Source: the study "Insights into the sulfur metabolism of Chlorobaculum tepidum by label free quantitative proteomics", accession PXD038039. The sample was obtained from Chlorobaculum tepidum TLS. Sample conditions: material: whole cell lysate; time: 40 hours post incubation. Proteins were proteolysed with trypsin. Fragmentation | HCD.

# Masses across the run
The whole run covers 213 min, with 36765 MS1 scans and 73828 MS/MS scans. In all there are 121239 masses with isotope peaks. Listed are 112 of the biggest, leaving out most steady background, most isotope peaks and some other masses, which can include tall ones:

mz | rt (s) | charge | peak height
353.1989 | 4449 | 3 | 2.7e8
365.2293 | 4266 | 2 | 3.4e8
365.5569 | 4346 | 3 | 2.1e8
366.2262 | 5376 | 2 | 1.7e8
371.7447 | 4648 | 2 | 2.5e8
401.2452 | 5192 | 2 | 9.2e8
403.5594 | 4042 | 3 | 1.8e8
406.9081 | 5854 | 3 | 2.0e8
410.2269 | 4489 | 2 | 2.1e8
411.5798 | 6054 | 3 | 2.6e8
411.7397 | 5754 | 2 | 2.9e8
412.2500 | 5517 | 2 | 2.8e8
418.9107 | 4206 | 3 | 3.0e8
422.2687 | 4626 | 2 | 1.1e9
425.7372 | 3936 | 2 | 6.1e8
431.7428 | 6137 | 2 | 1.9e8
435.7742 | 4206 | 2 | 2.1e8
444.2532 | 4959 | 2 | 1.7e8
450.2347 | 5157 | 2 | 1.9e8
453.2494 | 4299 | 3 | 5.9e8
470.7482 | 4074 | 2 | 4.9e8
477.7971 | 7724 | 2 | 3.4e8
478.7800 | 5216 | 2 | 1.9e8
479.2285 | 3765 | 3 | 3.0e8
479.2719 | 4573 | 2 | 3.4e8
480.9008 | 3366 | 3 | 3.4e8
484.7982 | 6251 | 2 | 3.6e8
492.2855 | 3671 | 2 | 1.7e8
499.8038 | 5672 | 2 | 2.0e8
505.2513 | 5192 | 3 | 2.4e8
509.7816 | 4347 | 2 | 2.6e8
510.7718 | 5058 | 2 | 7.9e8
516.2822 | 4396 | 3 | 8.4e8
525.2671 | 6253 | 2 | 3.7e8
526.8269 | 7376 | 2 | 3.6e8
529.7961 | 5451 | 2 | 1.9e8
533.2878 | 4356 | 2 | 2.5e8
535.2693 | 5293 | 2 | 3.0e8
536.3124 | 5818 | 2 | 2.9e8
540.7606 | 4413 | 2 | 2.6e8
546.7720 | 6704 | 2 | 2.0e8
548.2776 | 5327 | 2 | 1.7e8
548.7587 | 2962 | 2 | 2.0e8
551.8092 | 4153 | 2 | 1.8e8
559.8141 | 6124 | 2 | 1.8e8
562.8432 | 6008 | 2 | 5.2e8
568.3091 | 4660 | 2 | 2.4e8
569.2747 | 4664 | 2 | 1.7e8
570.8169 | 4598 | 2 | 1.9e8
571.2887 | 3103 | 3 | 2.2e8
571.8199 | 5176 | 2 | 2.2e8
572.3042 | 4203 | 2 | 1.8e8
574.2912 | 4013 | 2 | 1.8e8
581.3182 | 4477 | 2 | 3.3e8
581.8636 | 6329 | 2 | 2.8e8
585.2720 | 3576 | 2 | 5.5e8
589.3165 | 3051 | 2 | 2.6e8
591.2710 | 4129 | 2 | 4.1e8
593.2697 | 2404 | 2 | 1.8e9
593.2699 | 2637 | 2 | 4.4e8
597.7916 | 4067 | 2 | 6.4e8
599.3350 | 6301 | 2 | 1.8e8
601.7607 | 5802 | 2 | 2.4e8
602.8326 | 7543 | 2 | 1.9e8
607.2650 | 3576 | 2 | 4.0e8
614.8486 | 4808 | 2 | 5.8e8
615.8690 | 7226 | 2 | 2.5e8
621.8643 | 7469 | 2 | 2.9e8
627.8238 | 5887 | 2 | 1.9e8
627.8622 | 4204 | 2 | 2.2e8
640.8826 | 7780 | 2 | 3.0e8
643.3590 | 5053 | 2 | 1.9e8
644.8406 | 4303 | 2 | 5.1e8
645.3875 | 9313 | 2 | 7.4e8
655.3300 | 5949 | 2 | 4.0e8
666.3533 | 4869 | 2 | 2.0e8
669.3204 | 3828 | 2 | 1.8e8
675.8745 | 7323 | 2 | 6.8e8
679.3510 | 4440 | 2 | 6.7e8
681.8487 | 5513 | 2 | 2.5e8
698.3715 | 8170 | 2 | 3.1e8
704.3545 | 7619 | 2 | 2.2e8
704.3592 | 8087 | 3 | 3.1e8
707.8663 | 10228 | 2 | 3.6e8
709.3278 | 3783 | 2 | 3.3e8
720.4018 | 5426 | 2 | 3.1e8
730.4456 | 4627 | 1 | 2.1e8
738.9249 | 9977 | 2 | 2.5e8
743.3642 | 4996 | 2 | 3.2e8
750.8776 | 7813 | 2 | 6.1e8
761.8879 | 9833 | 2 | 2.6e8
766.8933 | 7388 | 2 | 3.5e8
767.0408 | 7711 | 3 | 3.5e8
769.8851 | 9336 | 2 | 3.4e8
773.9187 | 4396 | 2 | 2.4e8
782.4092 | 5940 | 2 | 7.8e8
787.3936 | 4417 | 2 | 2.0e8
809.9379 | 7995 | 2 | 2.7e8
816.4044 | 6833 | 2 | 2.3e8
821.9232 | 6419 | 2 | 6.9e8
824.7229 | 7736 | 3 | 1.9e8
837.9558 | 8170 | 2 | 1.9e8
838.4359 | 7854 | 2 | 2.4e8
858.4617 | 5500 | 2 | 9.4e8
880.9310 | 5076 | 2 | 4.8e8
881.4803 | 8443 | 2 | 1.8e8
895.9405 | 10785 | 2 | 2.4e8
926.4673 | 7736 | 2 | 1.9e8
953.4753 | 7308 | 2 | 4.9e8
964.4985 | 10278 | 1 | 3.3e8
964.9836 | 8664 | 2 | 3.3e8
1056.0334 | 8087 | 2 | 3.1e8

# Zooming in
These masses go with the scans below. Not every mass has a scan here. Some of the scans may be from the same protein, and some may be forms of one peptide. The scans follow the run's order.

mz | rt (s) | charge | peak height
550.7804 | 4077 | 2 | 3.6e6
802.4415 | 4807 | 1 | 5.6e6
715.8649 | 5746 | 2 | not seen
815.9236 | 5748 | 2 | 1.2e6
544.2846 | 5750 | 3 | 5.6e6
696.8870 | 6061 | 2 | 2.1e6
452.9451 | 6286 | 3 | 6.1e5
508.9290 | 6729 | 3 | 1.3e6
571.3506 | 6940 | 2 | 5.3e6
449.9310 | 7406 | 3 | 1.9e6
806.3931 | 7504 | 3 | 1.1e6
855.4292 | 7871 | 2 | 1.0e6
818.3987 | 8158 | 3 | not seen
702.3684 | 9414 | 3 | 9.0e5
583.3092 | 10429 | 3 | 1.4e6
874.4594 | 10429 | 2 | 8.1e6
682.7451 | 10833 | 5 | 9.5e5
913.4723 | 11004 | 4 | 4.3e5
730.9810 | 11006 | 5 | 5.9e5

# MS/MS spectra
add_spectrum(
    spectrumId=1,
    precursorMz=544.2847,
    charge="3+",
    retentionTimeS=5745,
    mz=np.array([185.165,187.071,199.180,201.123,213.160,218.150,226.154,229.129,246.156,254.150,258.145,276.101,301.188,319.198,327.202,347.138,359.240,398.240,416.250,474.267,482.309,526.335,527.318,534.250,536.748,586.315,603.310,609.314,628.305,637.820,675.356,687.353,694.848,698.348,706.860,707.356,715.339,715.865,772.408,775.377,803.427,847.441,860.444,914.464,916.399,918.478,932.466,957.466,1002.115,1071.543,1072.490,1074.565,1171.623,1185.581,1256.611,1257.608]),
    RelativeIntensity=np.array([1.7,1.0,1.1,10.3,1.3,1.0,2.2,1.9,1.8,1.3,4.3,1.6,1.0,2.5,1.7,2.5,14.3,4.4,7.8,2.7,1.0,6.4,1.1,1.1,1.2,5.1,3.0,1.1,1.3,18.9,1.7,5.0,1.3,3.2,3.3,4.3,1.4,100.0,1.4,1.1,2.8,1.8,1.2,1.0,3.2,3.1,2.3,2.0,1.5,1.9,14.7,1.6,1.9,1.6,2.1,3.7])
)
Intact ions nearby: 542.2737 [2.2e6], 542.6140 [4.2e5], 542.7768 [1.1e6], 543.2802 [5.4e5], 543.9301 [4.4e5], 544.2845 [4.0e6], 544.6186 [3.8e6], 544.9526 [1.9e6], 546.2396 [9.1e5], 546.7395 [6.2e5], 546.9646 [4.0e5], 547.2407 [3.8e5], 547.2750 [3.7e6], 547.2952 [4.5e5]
Best candidate: SIGVGERESIEDIAR
How sure: 0.99
Protein: Ornithine carbamoyltransferase (argF, Q8KDE2)
Fragment ions: 246.156 (y2 +AR), 359.240 (y3 +I), 474.267 (y4 +D), 603.310 (y5 +E), 803.427 (y7 +SI), 932.466 (y8 +E), 609.314 (y10++ +ER), 637.820 (y11++ +G), 687.353 (y12++ +V), 715.865 (y13++ +G), 772.408 (y14++ +I), 201.123 (b2 +SI), 258.145 (b3 +G), 229.129 (y2-NH3), 914.464 (y8-H2O), 1071.543 (y9-NH3), 1257.608 (y11-NH3), 706.860 (y13-H2O++), 707.356 (y13-NH3++), 187.071 (int GE), 327.202 (int IGVG)
Probably mixed in: M[Oxidation]QAIPGVAATHYISR, charge 3, m/z 544.28; its peaks: 276.101 (b2), 347.138 (b3), 675.356 (y5), 847.441 (y7), 918.478 (y8), 1074.565 (y10), 1171.623 (y11), 1256.611 (b12)

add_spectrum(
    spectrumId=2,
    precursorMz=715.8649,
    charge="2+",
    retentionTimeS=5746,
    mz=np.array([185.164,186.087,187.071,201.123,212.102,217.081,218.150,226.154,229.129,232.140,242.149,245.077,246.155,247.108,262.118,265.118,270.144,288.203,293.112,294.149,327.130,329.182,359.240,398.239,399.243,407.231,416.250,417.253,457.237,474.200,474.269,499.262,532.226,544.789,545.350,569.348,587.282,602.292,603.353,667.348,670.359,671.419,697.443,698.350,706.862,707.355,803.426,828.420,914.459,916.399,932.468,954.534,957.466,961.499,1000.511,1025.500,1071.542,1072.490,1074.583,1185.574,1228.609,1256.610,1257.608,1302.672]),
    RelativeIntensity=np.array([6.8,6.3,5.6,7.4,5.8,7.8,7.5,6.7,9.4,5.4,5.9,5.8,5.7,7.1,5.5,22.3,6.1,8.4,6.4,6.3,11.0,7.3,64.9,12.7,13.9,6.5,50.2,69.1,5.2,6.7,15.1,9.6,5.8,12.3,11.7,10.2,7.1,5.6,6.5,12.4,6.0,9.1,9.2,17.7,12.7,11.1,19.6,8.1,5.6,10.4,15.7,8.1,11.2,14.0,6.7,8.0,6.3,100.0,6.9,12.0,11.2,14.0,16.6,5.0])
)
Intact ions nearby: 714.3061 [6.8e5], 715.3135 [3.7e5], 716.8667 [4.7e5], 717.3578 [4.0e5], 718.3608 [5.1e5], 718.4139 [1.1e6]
Against scan 1, this peptide measures about 200.12 Da lighter. Shared peaks include that scan's y2, y3, y4, y7 and y8.
Best candidate: GVGERESIEDIAR
How sure: 0.99
Protein: Ornithine carbamoyltransferase (argF, Q8KDE2)
Fragment ions: 246.155 (y2 +AR), 359.240 (y3 +I), 474.269 (y4 +D), 803.426 (y7 +SIE), 932.468 (y8 +E), 544.789 (y9++ +R), 499.262 (b5), 828.420 (b8 +ESI), 957.466 (b9 +E), 1072.490 (b10 +D), 1185.574 (b11 +I), 1256.610 (b12 +A), 229.129 (y2-NH3), 457.237 (y4-NH3), 914.459 (y8-H2O), 1071.542 (y9-NH3), 1257.608 (y11-NH3), 1228.609 (a12), 706.862 (precursor-H2O++), 707.355 (precursor-NH3++), 187.071 (int GE), 201.123 (int SI), 217.081 (int ES), 245.077 (int ED)

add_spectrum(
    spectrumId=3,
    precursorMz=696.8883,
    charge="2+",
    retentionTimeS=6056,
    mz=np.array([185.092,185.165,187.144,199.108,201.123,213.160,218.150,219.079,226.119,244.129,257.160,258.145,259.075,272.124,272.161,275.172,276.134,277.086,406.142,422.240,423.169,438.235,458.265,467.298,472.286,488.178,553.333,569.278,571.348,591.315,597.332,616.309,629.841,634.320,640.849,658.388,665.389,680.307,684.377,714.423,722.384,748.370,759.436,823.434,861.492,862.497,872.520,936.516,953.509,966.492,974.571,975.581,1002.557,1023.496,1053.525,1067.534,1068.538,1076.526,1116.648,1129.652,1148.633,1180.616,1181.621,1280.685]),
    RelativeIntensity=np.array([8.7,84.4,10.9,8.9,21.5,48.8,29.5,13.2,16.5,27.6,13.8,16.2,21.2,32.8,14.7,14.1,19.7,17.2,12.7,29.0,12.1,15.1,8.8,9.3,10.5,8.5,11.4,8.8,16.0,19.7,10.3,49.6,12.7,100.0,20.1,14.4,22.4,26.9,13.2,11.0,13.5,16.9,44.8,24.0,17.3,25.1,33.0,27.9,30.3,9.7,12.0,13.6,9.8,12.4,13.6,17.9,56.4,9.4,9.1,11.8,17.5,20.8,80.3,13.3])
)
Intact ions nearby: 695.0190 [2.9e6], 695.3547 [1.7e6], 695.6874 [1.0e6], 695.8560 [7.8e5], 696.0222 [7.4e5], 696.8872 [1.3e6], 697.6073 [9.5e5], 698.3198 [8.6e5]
Best candidate: TVAM[Oxidation]IFNKPSLR
How sure: 0.90
Protein: Ornithine carbamoyltransferase (argF, Q8KDE2)
Fragment ions: 472.286 (y4), 714.423 (y6 +NK), 861.492 (y7 +F), 974.571 (y8 +I), 201.123 (b2 +TV), 272.161 (b3 +A), 422.240 (y7-H2O++), 975.581 (y8 M+1)
Probably mixed in: ITDKLTSLM[Oxidation]SLR, charge 2, m/z 697.39; its peaks: 722.384 (y6), 823.434 (y7), 936.516 (y8), 1280.685 (y11)

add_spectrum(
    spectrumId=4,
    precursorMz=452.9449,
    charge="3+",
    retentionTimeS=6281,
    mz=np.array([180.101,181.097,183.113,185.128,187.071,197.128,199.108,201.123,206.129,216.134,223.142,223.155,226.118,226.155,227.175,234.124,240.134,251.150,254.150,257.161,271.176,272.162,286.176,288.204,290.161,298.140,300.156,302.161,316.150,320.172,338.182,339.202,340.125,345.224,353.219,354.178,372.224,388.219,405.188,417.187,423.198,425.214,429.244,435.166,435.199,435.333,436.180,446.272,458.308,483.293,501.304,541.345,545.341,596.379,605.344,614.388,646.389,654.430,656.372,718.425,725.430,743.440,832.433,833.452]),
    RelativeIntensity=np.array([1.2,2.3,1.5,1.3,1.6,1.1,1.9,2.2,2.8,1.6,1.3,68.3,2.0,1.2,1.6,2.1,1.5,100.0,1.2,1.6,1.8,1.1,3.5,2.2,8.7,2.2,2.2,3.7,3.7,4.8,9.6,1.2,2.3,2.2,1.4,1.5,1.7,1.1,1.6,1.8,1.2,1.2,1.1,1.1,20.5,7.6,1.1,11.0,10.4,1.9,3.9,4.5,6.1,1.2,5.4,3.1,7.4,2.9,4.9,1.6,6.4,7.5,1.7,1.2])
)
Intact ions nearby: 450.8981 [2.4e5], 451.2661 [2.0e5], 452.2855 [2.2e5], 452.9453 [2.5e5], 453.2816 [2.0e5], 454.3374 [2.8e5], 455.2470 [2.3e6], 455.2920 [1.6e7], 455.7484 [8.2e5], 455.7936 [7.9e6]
Best candidate: SKTALLPTVTAVR
How sure: 0.99
Protein: Uncharacterized protein (CT0575, Q8KEV7)
Fragment ions: 345.224 (y3 +AVR), 446.272 (y4 +T), 545.341 (y5 +V), 646.389 (y6 +T), 743.440 (y7 +P), 372.224 (y7++), 216.134 (b2 +SK), 388.219 (b4 +TA), 501.304 (b5 +L), 614.388 (b6 +L), 257.161 (y2-NH3), 429.244 (y4-NH3), 725.430 (y7-H2O), 199.108 (b2-NH3), 300.156 (b3-NH3), 483.293 (b5-H2O), 596.379 (b6-H2O), 183.113 (int TV-H2O), 185.128 (int AL), 201.123 (int TV), 227.175 (int LL), 254.150 (int VTA-H2O), 272.162 (int VTA), 286.176 (int TAL)

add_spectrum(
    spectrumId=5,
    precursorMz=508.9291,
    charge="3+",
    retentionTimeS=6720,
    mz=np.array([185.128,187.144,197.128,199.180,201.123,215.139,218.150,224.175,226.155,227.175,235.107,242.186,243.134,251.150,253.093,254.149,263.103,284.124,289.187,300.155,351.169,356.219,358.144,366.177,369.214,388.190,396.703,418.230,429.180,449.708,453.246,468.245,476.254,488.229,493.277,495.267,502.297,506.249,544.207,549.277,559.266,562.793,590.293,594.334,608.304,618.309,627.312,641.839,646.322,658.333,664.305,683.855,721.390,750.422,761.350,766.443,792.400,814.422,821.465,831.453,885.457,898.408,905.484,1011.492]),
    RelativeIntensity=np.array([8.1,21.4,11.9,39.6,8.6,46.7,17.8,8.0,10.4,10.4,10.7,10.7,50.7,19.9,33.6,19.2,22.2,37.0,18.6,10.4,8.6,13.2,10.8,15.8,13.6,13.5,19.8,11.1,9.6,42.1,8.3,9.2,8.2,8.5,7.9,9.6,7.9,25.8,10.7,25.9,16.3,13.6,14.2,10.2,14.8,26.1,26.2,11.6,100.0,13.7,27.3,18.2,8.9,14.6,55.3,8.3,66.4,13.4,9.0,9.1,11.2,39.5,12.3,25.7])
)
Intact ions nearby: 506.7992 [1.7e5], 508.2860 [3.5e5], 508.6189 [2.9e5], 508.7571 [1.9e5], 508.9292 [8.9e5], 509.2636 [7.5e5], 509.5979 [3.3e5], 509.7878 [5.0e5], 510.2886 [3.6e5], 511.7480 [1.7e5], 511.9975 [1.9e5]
Best candidate: GTIEILHDPMEAAK
How sure: 0.99
Protein: Ornithine carbamoyltransferase (argF, Q8KDE2)
Fragment ions: 218.150 (y2 +AK), 289.187 (y3 +A), 418.230 (y4 +E), 646.322 (y6 +PM), 761.350 (y7 +D), 898.408 (y8 +H), 449.708 (y8++), 1011.492 (y9 +L), 506.249 (y9++), 562.793 (y10++ +I), 627.312 (y11++ +E), 683.855 (y12++ +I), 201.123 (y2-NH3), 618.309 (y11-H2O++), 254.149 (b3-H2O), 356.219 (int IEI), 358.144 (int PME), 366.177 (int LHD), 429.180 (int PMEA), 493.277 (int EILH)
Probably mixed in: KLPADIAGVVAHGM[Oxidation]K, charge 3, m/z 508.28; its peaks: 242.186 (b2), 351.169 (y3), 488.229 (y4), 559.266 (y5), 658.333 (y6), 766.443 (b8), 814.422 (y8), 885.457 (y9)

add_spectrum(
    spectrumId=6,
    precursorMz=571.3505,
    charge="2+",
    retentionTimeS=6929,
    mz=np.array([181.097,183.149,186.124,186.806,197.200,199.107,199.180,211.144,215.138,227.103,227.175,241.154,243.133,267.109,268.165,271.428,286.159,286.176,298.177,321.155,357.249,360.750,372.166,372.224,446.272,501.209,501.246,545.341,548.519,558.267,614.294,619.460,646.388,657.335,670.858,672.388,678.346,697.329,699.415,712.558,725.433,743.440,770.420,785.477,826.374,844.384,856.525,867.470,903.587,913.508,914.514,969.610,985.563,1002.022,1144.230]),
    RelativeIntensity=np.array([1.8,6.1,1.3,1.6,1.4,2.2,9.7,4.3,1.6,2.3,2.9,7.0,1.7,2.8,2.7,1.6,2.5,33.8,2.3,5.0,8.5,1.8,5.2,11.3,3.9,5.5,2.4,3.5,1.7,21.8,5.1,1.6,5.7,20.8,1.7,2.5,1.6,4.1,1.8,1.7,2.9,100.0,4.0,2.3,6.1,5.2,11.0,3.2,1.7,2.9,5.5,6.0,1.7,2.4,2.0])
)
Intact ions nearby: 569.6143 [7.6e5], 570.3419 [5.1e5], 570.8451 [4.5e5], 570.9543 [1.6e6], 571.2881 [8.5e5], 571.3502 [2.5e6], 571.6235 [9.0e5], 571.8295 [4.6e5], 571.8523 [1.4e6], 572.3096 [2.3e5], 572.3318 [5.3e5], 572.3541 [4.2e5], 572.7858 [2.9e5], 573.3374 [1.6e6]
Against scan 4, the neutral mass is about 215.13 Da lighter. The peaks in common include scan 4's y4, y5, y6, y7 and y7++. Moved by the same mass: that scan's b5 to 286.176 (b3 here).
Best candidate: TALLPTVTAVR
How sure: 0.99
Protein: Uncharacterized protein (CT0575, Q8KEV7)
Fragment ions: 446.272 (y4), 545.341 (y5 +V), 646.388 (y6 +T), 743.440 (y7 +P), 372.224 (y7++), 856.525 (y8 +L), 969.610 (y9 +L), 286.176 (b3 +TAL), 725.433 (y7-H2O), 268.165 (b3-H2O), 181.097 (int PT-H2O), 183.149 (int LP-CO), 199.107 (int PT), 199.180 (int LL-CO), 211.144 (int LP), 227.175 (int LL), 298.177 (int PTV)
Probably mixed in: AYHELTEPLVGYYR, charge 3, m/z 570.95; its peaks: 372.166 (b3), 501.209 (b4), 501.246 (y3), 558.267 (y4), 614.294 (b5), 657.335 (y5), 770.420 (y6), 844.384 (b7), 867.470 (y7)

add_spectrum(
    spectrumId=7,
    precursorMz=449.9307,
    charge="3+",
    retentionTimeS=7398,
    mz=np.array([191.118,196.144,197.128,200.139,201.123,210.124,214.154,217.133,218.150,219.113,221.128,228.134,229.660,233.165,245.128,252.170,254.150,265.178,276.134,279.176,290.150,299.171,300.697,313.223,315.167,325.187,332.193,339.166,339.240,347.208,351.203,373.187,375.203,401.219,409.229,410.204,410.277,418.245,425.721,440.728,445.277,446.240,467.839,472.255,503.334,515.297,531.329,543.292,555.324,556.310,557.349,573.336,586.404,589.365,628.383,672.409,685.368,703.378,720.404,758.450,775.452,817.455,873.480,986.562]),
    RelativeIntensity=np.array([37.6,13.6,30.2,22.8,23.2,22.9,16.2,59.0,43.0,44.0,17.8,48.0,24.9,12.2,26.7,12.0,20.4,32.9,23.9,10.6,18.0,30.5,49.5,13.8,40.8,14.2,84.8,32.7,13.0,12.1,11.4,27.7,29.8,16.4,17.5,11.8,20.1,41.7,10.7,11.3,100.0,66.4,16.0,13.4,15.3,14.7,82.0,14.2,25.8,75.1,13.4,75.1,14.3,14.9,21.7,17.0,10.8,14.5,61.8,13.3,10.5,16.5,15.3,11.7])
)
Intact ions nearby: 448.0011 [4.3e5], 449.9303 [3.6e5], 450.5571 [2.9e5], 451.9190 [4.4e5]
Best candidate: LKAFAPFQINAK
How sure: 0.99
Protein: Ornithine carbamoyltransferase (argF, Q8KDE2)
Fragment ions: 218.150 (y2 +AK), 332.193 (y3 +N), 445.277 (y4 +I), 573.336 (y5 +Q), 720.404 (y6 +F), 817.455 (y7 +P), 409.229 (y7++), 313.223 (b3 +LKA), 531.329 (b5 +FA), 628.383 (b6 +P), 775.452 (b7 +F), 200.139 (y2-H2O), 201.123 (y2-NH3), 315.167 (y3-NH3), 556.310 (y5-NH3), 703.378 (y6-NH3), 503.334 (a5), 290.150 (int AFA), 299.171 (int INA), 347.208 (int KAF), 373.187 (int PFQ), 418.245 (int KAFA)

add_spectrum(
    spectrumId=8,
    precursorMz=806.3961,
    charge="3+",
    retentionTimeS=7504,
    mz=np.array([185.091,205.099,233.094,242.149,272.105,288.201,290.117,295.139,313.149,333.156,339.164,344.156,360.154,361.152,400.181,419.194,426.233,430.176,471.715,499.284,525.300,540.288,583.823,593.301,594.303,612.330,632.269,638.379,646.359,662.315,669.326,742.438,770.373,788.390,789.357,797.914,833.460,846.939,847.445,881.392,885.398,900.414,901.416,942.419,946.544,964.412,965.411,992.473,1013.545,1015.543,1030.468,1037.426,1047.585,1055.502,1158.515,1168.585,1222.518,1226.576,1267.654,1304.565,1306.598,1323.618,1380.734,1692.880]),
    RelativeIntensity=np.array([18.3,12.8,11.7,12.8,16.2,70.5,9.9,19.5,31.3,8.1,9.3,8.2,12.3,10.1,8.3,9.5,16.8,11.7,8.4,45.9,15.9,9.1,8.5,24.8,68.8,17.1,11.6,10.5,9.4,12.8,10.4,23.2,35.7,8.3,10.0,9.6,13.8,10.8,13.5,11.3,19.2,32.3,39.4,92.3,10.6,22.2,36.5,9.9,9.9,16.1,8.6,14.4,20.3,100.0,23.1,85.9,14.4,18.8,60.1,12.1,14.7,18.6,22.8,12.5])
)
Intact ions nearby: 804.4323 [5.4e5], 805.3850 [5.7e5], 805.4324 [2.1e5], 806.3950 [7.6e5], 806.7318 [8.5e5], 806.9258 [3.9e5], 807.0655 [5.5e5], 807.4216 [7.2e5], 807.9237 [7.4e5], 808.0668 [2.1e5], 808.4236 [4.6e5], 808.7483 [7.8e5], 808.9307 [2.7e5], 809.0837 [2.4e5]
Best candidate: MTGANYSPSQIVIIGDTEHDIR
How sure: 0.99
Protein: Hydrolase, haloacid dehalogenase-like family (CT1708, Q8KBS5)
Fragment ions: 288.201 (y2 +IR), 540.288 (y4 +HD), 669.326 (y5 +E), 770.373 (y6 +T), 885.398 (y7 +D), 942.419 (y8 +G), 471.715 (y8++), 1055.502 (y9 +I), 1168.585 (y10 +I), 1267.654 (y11 +V), 1380.734 (y12 +I), 1692.880 (y15 +PSQ), 846.939 (y15++), 233.094 (b2 +MT), 290.117 (b3 +G), 361.152 (b4 +A), 1037.426 (b10), 272.105 (b3-H2O), 205.099 (a2), 333.156 (a4), 185.091 (int SP), 242.149 (int QI), 295.139 (int PSQ-H2O), 313.149 (int PSQ), 344.156 (int TGAN), 400.181 (int SPSQ), 426.233 (int PSQI), 525.300 (int PSQIV), 638.379 (int PSQIVI), 847.445 (y15++ M+1)

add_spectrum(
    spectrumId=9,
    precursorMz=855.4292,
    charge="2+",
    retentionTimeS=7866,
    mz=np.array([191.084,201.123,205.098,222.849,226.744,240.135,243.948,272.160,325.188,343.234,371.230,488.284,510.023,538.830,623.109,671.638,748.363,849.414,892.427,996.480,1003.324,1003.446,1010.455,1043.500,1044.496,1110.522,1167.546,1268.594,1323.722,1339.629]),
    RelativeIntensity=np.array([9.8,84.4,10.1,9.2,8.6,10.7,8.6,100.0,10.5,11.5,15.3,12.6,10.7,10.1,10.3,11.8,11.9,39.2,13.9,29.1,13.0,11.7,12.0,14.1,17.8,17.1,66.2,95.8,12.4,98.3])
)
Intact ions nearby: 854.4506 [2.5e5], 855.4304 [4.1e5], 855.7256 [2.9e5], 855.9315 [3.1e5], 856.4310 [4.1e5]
Best candidate: SIAVATGNFTMEELAR
How sure: 0.99
Protein: Hydrolase, haloacid dehalogenase-like family (CT1708, Q8KBS5)
Fragment ions: 488.284 (y4), 748.363 (y6 +ME), 849.414 (y7 +T), 996.480 (y8 +F), 1110.522 (y9 +N), 1167.546 (y10 +G), 1268.594 (y11 +T), 1339.629 (y12 +A), 201.123 (b2 +SI), 272.160 (b3 +A), 371.230 (b4 +V), 343.234 (a4)

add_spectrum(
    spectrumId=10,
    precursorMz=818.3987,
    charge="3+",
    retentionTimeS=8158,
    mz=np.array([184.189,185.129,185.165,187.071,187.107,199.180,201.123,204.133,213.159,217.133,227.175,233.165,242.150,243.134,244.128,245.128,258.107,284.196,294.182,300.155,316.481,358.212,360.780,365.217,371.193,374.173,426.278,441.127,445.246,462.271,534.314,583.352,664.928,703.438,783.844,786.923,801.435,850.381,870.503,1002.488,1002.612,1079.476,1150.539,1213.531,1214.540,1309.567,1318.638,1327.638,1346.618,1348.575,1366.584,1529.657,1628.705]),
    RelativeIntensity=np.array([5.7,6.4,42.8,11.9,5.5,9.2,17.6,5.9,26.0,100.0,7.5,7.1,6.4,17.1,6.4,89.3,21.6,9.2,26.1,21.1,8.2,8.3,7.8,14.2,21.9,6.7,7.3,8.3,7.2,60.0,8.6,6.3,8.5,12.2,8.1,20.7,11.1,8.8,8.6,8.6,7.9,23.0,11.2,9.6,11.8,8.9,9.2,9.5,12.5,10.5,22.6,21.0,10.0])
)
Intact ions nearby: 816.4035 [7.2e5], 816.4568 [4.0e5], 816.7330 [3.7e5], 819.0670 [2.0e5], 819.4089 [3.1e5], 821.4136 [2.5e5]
Best candidate: VLADALIEVYGTEGSTGSHDFSGK
How sure: 0.90
Protein: Hydrolase, haloacid dehalogenase-like family (CT1708, Q8KBS5)
Fragment ions: 204.133 (y2 +GK), 1079.476 (y11), 1309.567 (y13 +TE), 1366.584 (y14 +G), 1529.657 (y15 +Y), 1628.705 (y16 +V), 213.159 (b2 +VL), 284.196 (b3 +A), 583.352 (b6 +DAL), 187.107 (y2-NH3), 1348.575 (y14-H2O), 185.165 (a2), 258.107 (int ADA), 300.155 (int LAD), 371.193 (int LADA)

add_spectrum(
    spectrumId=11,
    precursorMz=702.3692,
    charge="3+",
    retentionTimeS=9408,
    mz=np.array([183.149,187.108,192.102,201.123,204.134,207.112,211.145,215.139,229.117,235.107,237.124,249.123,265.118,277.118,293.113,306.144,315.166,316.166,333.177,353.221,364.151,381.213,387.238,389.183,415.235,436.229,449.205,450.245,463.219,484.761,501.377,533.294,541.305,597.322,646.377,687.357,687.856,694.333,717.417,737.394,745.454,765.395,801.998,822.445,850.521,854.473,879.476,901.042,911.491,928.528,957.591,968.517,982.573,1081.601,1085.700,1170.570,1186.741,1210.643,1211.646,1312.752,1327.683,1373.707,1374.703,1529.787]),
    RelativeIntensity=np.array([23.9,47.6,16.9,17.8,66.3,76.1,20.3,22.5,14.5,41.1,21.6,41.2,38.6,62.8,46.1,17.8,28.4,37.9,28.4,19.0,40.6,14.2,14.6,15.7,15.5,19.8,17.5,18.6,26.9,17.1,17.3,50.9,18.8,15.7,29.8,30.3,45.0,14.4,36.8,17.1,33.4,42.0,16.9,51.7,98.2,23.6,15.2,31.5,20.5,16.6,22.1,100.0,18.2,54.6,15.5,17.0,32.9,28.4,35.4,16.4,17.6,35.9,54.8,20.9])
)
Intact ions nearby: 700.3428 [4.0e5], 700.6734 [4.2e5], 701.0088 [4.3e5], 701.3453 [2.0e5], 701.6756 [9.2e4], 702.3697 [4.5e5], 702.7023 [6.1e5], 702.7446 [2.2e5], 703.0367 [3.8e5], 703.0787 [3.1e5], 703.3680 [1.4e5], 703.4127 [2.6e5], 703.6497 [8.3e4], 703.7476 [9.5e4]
Best candidate: VSFELGVYELGGHAISLEGK
How sure: 0.99
Protein: Ornithine carbamoyltransferase (argF, Q8KDE2)
Fragment ions: 204.134 (y2 +GK), 333.177 (y3 +E), 533.294 (y5 +SL), 646.377 (y6 +I), 717.417 (y7 +A), 854.473 (y8 +H), 911.491 (y9 +G), 968.517 (y10 +G), 484.761 (y10++), 1081.601 (y11 +L), 541.305 (y11++), 1210.643 (y12 +E), 1373.707 (y13 +Y), 687.357 (y13++), 1529.787 (y15 +GV), 765.395 (y15++), 187.108 (b2 +VS), 463.219 (b4 +FE), 315.166 (y3-H2O), 316.166 (b3-H2O), 364.151 (int SFE), 449.205 (int GVYE), 687.856 (y13++ M+1), 1211.646 (y12 M+1), 1374.703 (y13 M+1)
Probably mixed in: AAYTPLGFVTKEDIVLLKK, charge 3, m/z 702.74; its peaks: 306.144 (b3), 501.377 (y4), 1085.700 (y9), 1186.741 (y10)

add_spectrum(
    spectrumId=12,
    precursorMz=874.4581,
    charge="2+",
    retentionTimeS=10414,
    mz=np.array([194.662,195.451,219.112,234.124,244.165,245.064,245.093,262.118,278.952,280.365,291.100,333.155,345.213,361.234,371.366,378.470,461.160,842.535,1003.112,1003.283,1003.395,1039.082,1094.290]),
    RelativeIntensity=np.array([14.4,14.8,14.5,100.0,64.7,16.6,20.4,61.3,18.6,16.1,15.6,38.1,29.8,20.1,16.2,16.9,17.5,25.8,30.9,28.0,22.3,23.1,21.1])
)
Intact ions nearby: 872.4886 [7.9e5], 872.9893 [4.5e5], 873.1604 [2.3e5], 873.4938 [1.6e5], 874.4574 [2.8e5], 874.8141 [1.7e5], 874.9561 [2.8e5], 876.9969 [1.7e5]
Best candidate: NFAETDEVLASILTPK
How sure: 0.90
Protein: Hydrolase, haloacid dehalogenase-like family (CT1708, Q8KBS5)
Fragment ions: 244.165 (y2 +PK), 345.213 (y3 +T), 842.535 (y8), 262.118 (b2 +NF), 333.155 (b3 +A), 245.093 (b2-NH3), 234.124 (a2), 219.112 (int FA)

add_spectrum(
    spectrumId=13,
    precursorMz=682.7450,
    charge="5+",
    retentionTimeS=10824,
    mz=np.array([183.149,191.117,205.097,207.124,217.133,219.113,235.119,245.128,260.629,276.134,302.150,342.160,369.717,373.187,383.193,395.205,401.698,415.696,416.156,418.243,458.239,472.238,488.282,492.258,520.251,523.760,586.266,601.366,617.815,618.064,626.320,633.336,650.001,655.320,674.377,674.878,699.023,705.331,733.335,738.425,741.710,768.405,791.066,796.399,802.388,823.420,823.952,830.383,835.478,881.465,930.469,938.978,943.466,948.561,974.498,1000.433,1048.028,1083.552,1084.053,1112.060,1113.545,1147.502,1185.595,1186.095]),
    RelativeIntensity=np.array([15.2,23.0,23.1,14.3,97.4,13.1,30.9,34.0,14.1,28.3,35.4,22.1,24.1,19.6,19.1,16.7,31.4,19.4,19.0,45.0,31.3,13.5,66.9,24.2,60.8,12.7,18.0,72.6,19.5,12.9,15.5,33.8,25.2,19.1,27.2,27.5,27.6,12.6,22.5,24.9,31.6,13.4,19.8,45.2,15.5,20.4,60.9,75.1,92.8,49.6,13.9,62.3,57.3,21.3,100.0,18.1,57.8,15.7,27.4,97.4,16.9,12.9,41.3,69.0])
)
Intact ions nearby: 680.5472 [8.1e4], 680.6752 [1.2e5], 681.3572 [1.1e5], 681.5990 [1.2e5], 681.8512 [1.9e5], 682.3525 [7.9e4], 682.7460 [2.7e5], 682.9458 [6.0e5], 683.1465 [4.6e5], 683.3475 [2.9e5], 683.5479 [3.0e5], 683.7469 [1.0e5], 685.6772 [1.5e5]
Best candidate: LPGIDHYFPFGAFADDALDRNELPHIALER
How sure: 0.99
Protein: Hydrolase, haloacid dehalogenase-like family (CT1708, Q8KBS5)
Fragment ions: 488.282 (y4), 601.366 (y5 +I), 738.425 (y6 +H), 369.717 (y6++), 835.478 (y7 +P), 418.243 (y7++), 948.561 (y8 +L), 674.377 (y11++ +RNE), 823.952 (y14++ +ALD), 881.465 (y15++ +D), 938.978 (y16++ +D), 626.320 (y16+++), 974.498 (y17++ +A), 650.001 (y17+++), 1048.028 (y18++ +F), 699.023 (y18+++), 1083.552 (y19++ +A), 1112.060 (y20++ +G), 741.710 (y20+++), 1185.595 (y21++ +F), 633.336 (b6), 796.399 (b7 +Y), 943.466 (b8 +F), 472.238 (b8++), 930.469 (y16-NH3++), 183.149 (a2), 768.405 (a7), 191.117 (int AF-CO), 205.097 (int FG), 207.124 (int PH-CO), 217.133 (int FP-CO), 219.113 (int AF), 235.119 (int PH), 245.128 (int FP), 276.134 (int FGA), 302.150 (int PFG), 373.187 (int PFGA), 383.193 (int PGID), 416.156 (int DHY), 520.251 (int PGIDH), 674.878 (y11++ M+1), 1084.053 (y19++ M+1), 1186.095 (y21++ M+1)

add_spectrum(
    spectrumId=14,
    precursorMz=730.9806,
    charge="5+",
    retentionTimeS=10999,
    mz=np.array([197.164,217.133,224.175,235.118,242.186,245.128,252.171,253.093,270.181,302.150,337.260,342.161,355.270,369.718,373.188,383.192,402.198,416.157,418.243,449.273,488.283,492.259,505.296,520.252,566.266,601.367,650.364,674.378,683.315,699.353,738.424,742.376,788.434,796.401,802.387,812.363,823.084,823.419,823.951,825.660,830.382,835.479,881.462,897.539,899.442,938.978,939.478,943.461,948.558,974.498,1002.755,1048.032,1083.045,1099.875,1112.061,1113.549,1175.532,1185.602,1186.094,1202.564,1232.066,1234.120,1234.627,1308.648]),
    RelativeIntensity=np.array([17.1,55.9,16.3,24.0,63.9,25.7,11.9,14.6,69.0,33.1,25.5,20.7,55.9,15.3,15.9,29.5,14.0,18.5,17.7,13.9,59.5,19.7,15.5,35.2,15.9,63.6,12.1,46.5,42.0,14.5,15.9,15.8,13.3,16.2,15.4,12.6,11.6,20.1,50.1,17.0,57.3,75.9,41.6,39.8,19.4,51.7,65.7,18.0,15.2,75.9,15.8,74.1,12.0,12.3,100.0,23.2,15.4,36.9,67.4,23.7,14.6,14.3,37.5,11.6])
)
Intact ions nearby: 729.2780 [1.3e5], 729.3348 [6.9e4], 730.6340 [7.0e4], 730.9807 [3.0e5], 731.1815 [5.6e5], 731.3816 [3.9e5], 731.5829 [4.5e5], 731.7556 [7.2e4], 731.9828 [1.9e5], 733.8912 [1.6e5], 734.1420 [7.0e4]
Compared with scan 13, the neutral mass is about 241.18 Da heavier. The peaks in common include that scan's y11++, y14++, y15++, y16++, y17++, y18++, y20++ and y21++.
Best candidate: LKLPGIDHYFPFGAFADDALDRNELPHIALER
How sure: 0.99
Protein: Hydrolase, haloacid dehalogenase-like family (CT1708, Q8KBS5)
Fragment ions: 488.283 (y4), 601.367 (y5 +I), 738.424 (y6 +H), 369.718 (y6++), 835.479 (y7 +P), 418.243 (y7++), 948.558 (y8 +L), 674.378 (y11++ +RNE), 788.434 (y13++ +LD), 823.951 (y14++ +A), 881.462 (y15++ +D), 938.978 (y16++ +D), 974.498 (y17++ +A), 1048.032 (y18++ +F), 1112.061 (y20++ +GA), 1185.602 (y21++ +F), 1234.120 (y22++ +P), 823.084 (y22+++), 242.186 (b2 +LK), 355.270 (b3 +L), 939.478 (b25+++), 224.175 (b2-H2O), 337.260 (b3-H2O), 217.133 (int FP-CO), 235.118 (int PH), 245.128 (int FP), 253.093 (int DH), 302.150 (int PFG), 373.188 (int PFGA), 383.192 (int PGID), 416.157 (int DHY), 520.252 (int PGIDH), 683.315 (int PGIDHY), 823.419 (y22+++ M+1), 1186.094 (y21++ M+1), 1234.627 (y22++ M+1)

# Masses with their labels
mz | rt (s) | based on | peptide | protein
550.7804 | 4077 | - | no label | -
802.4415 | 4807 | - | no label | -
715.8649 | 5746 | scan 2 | GVGERESIEDIAR | argF
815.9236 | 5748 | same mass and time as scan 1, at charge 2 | SIGVGERESIEDIAR | argF
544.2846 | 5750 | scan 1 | SIGVGERESIEDIAR | argF
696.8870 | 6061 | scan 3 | TVAM[Oxidation]IFNKPSLR | argF
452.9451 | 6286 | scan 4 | SKTALLPTVTAVR | Uncharacterized protein (Q8KEV7)
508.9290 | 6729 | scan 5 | GTIEILHDPMEAAK | argF
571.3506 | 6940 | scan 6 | TALLPTVTAVR | Uncharacterized protein (Q8KEV7)
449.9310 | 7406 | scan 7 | LKAFAPFQINAK | argF
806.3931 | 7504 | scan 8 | MTGANYSPSQIVIIGDTEHDIR | Hydrolase, haloacid dehalogenase-like family (Q8KBS5)
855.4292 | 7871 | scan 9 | SIAVATGNFTMEELAR | Hydrolase, haloacid dehalogenase-like family (Q8KBS5)
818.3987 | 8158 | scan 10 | VLADALIEVYGTEGSTGSHDFSGK | Hydrolase, haloacid dehalogenase-like family (Q8KBS5)
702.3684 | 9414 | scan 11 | VSFELGVYELGGHAISLEGK | argF
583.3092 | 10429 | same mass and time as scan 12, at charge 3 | NFAETDEVLASILTPK | Hydrolase, haloacid dehalogenase-like family (Q8KBS5)
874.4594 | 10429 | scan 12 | NFAETDEVLASILTPK | Hydrolase, haloacid dehalogenase-like family (Q8KBS5)
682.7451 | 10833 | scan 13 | LPGIDHYFPFGAFADDALDRNELPHIALER | Hydrolase, haloacid dehalogenase-like family (Q8KBS5)
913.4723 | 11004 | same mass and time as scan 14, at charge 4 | LKLPGIDHYFPFGAFADDALDRNELPHIALER | Hydrolase, haloacid dehalogenase-like family (Q8KBS5)
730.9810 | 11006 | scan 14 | LKLPGIDHYFPFGAFADDALDRNELPHIALER | Hydrolase, haloacid dehalogenase-like family (Q8KBS5)

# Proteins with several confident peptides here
- Scans 1, 2, 3, 5, 7 and 11: 6 peptides of Ornithine carbamoyltransferase (argF, Q8KDE2). These scans cover residues 56-67, 70-104, 214-227 and 250-261 of its 338 residues.
- Scans 4 and 6: 2 peptides of Uncharacterized protein (CT0575, Q8KEV7). These scans cover residues 2-14 of its 282 residues.
- Scans 8, 9, 10, 12, 13 and 14: 6 peptides of Hydrolase, haloacid dehalogenase-like family (CT1708, Q8KBS5). These scans cover residues 24-47, 127-158, 162-183, 192-207 and 216-231 of its 233 residues.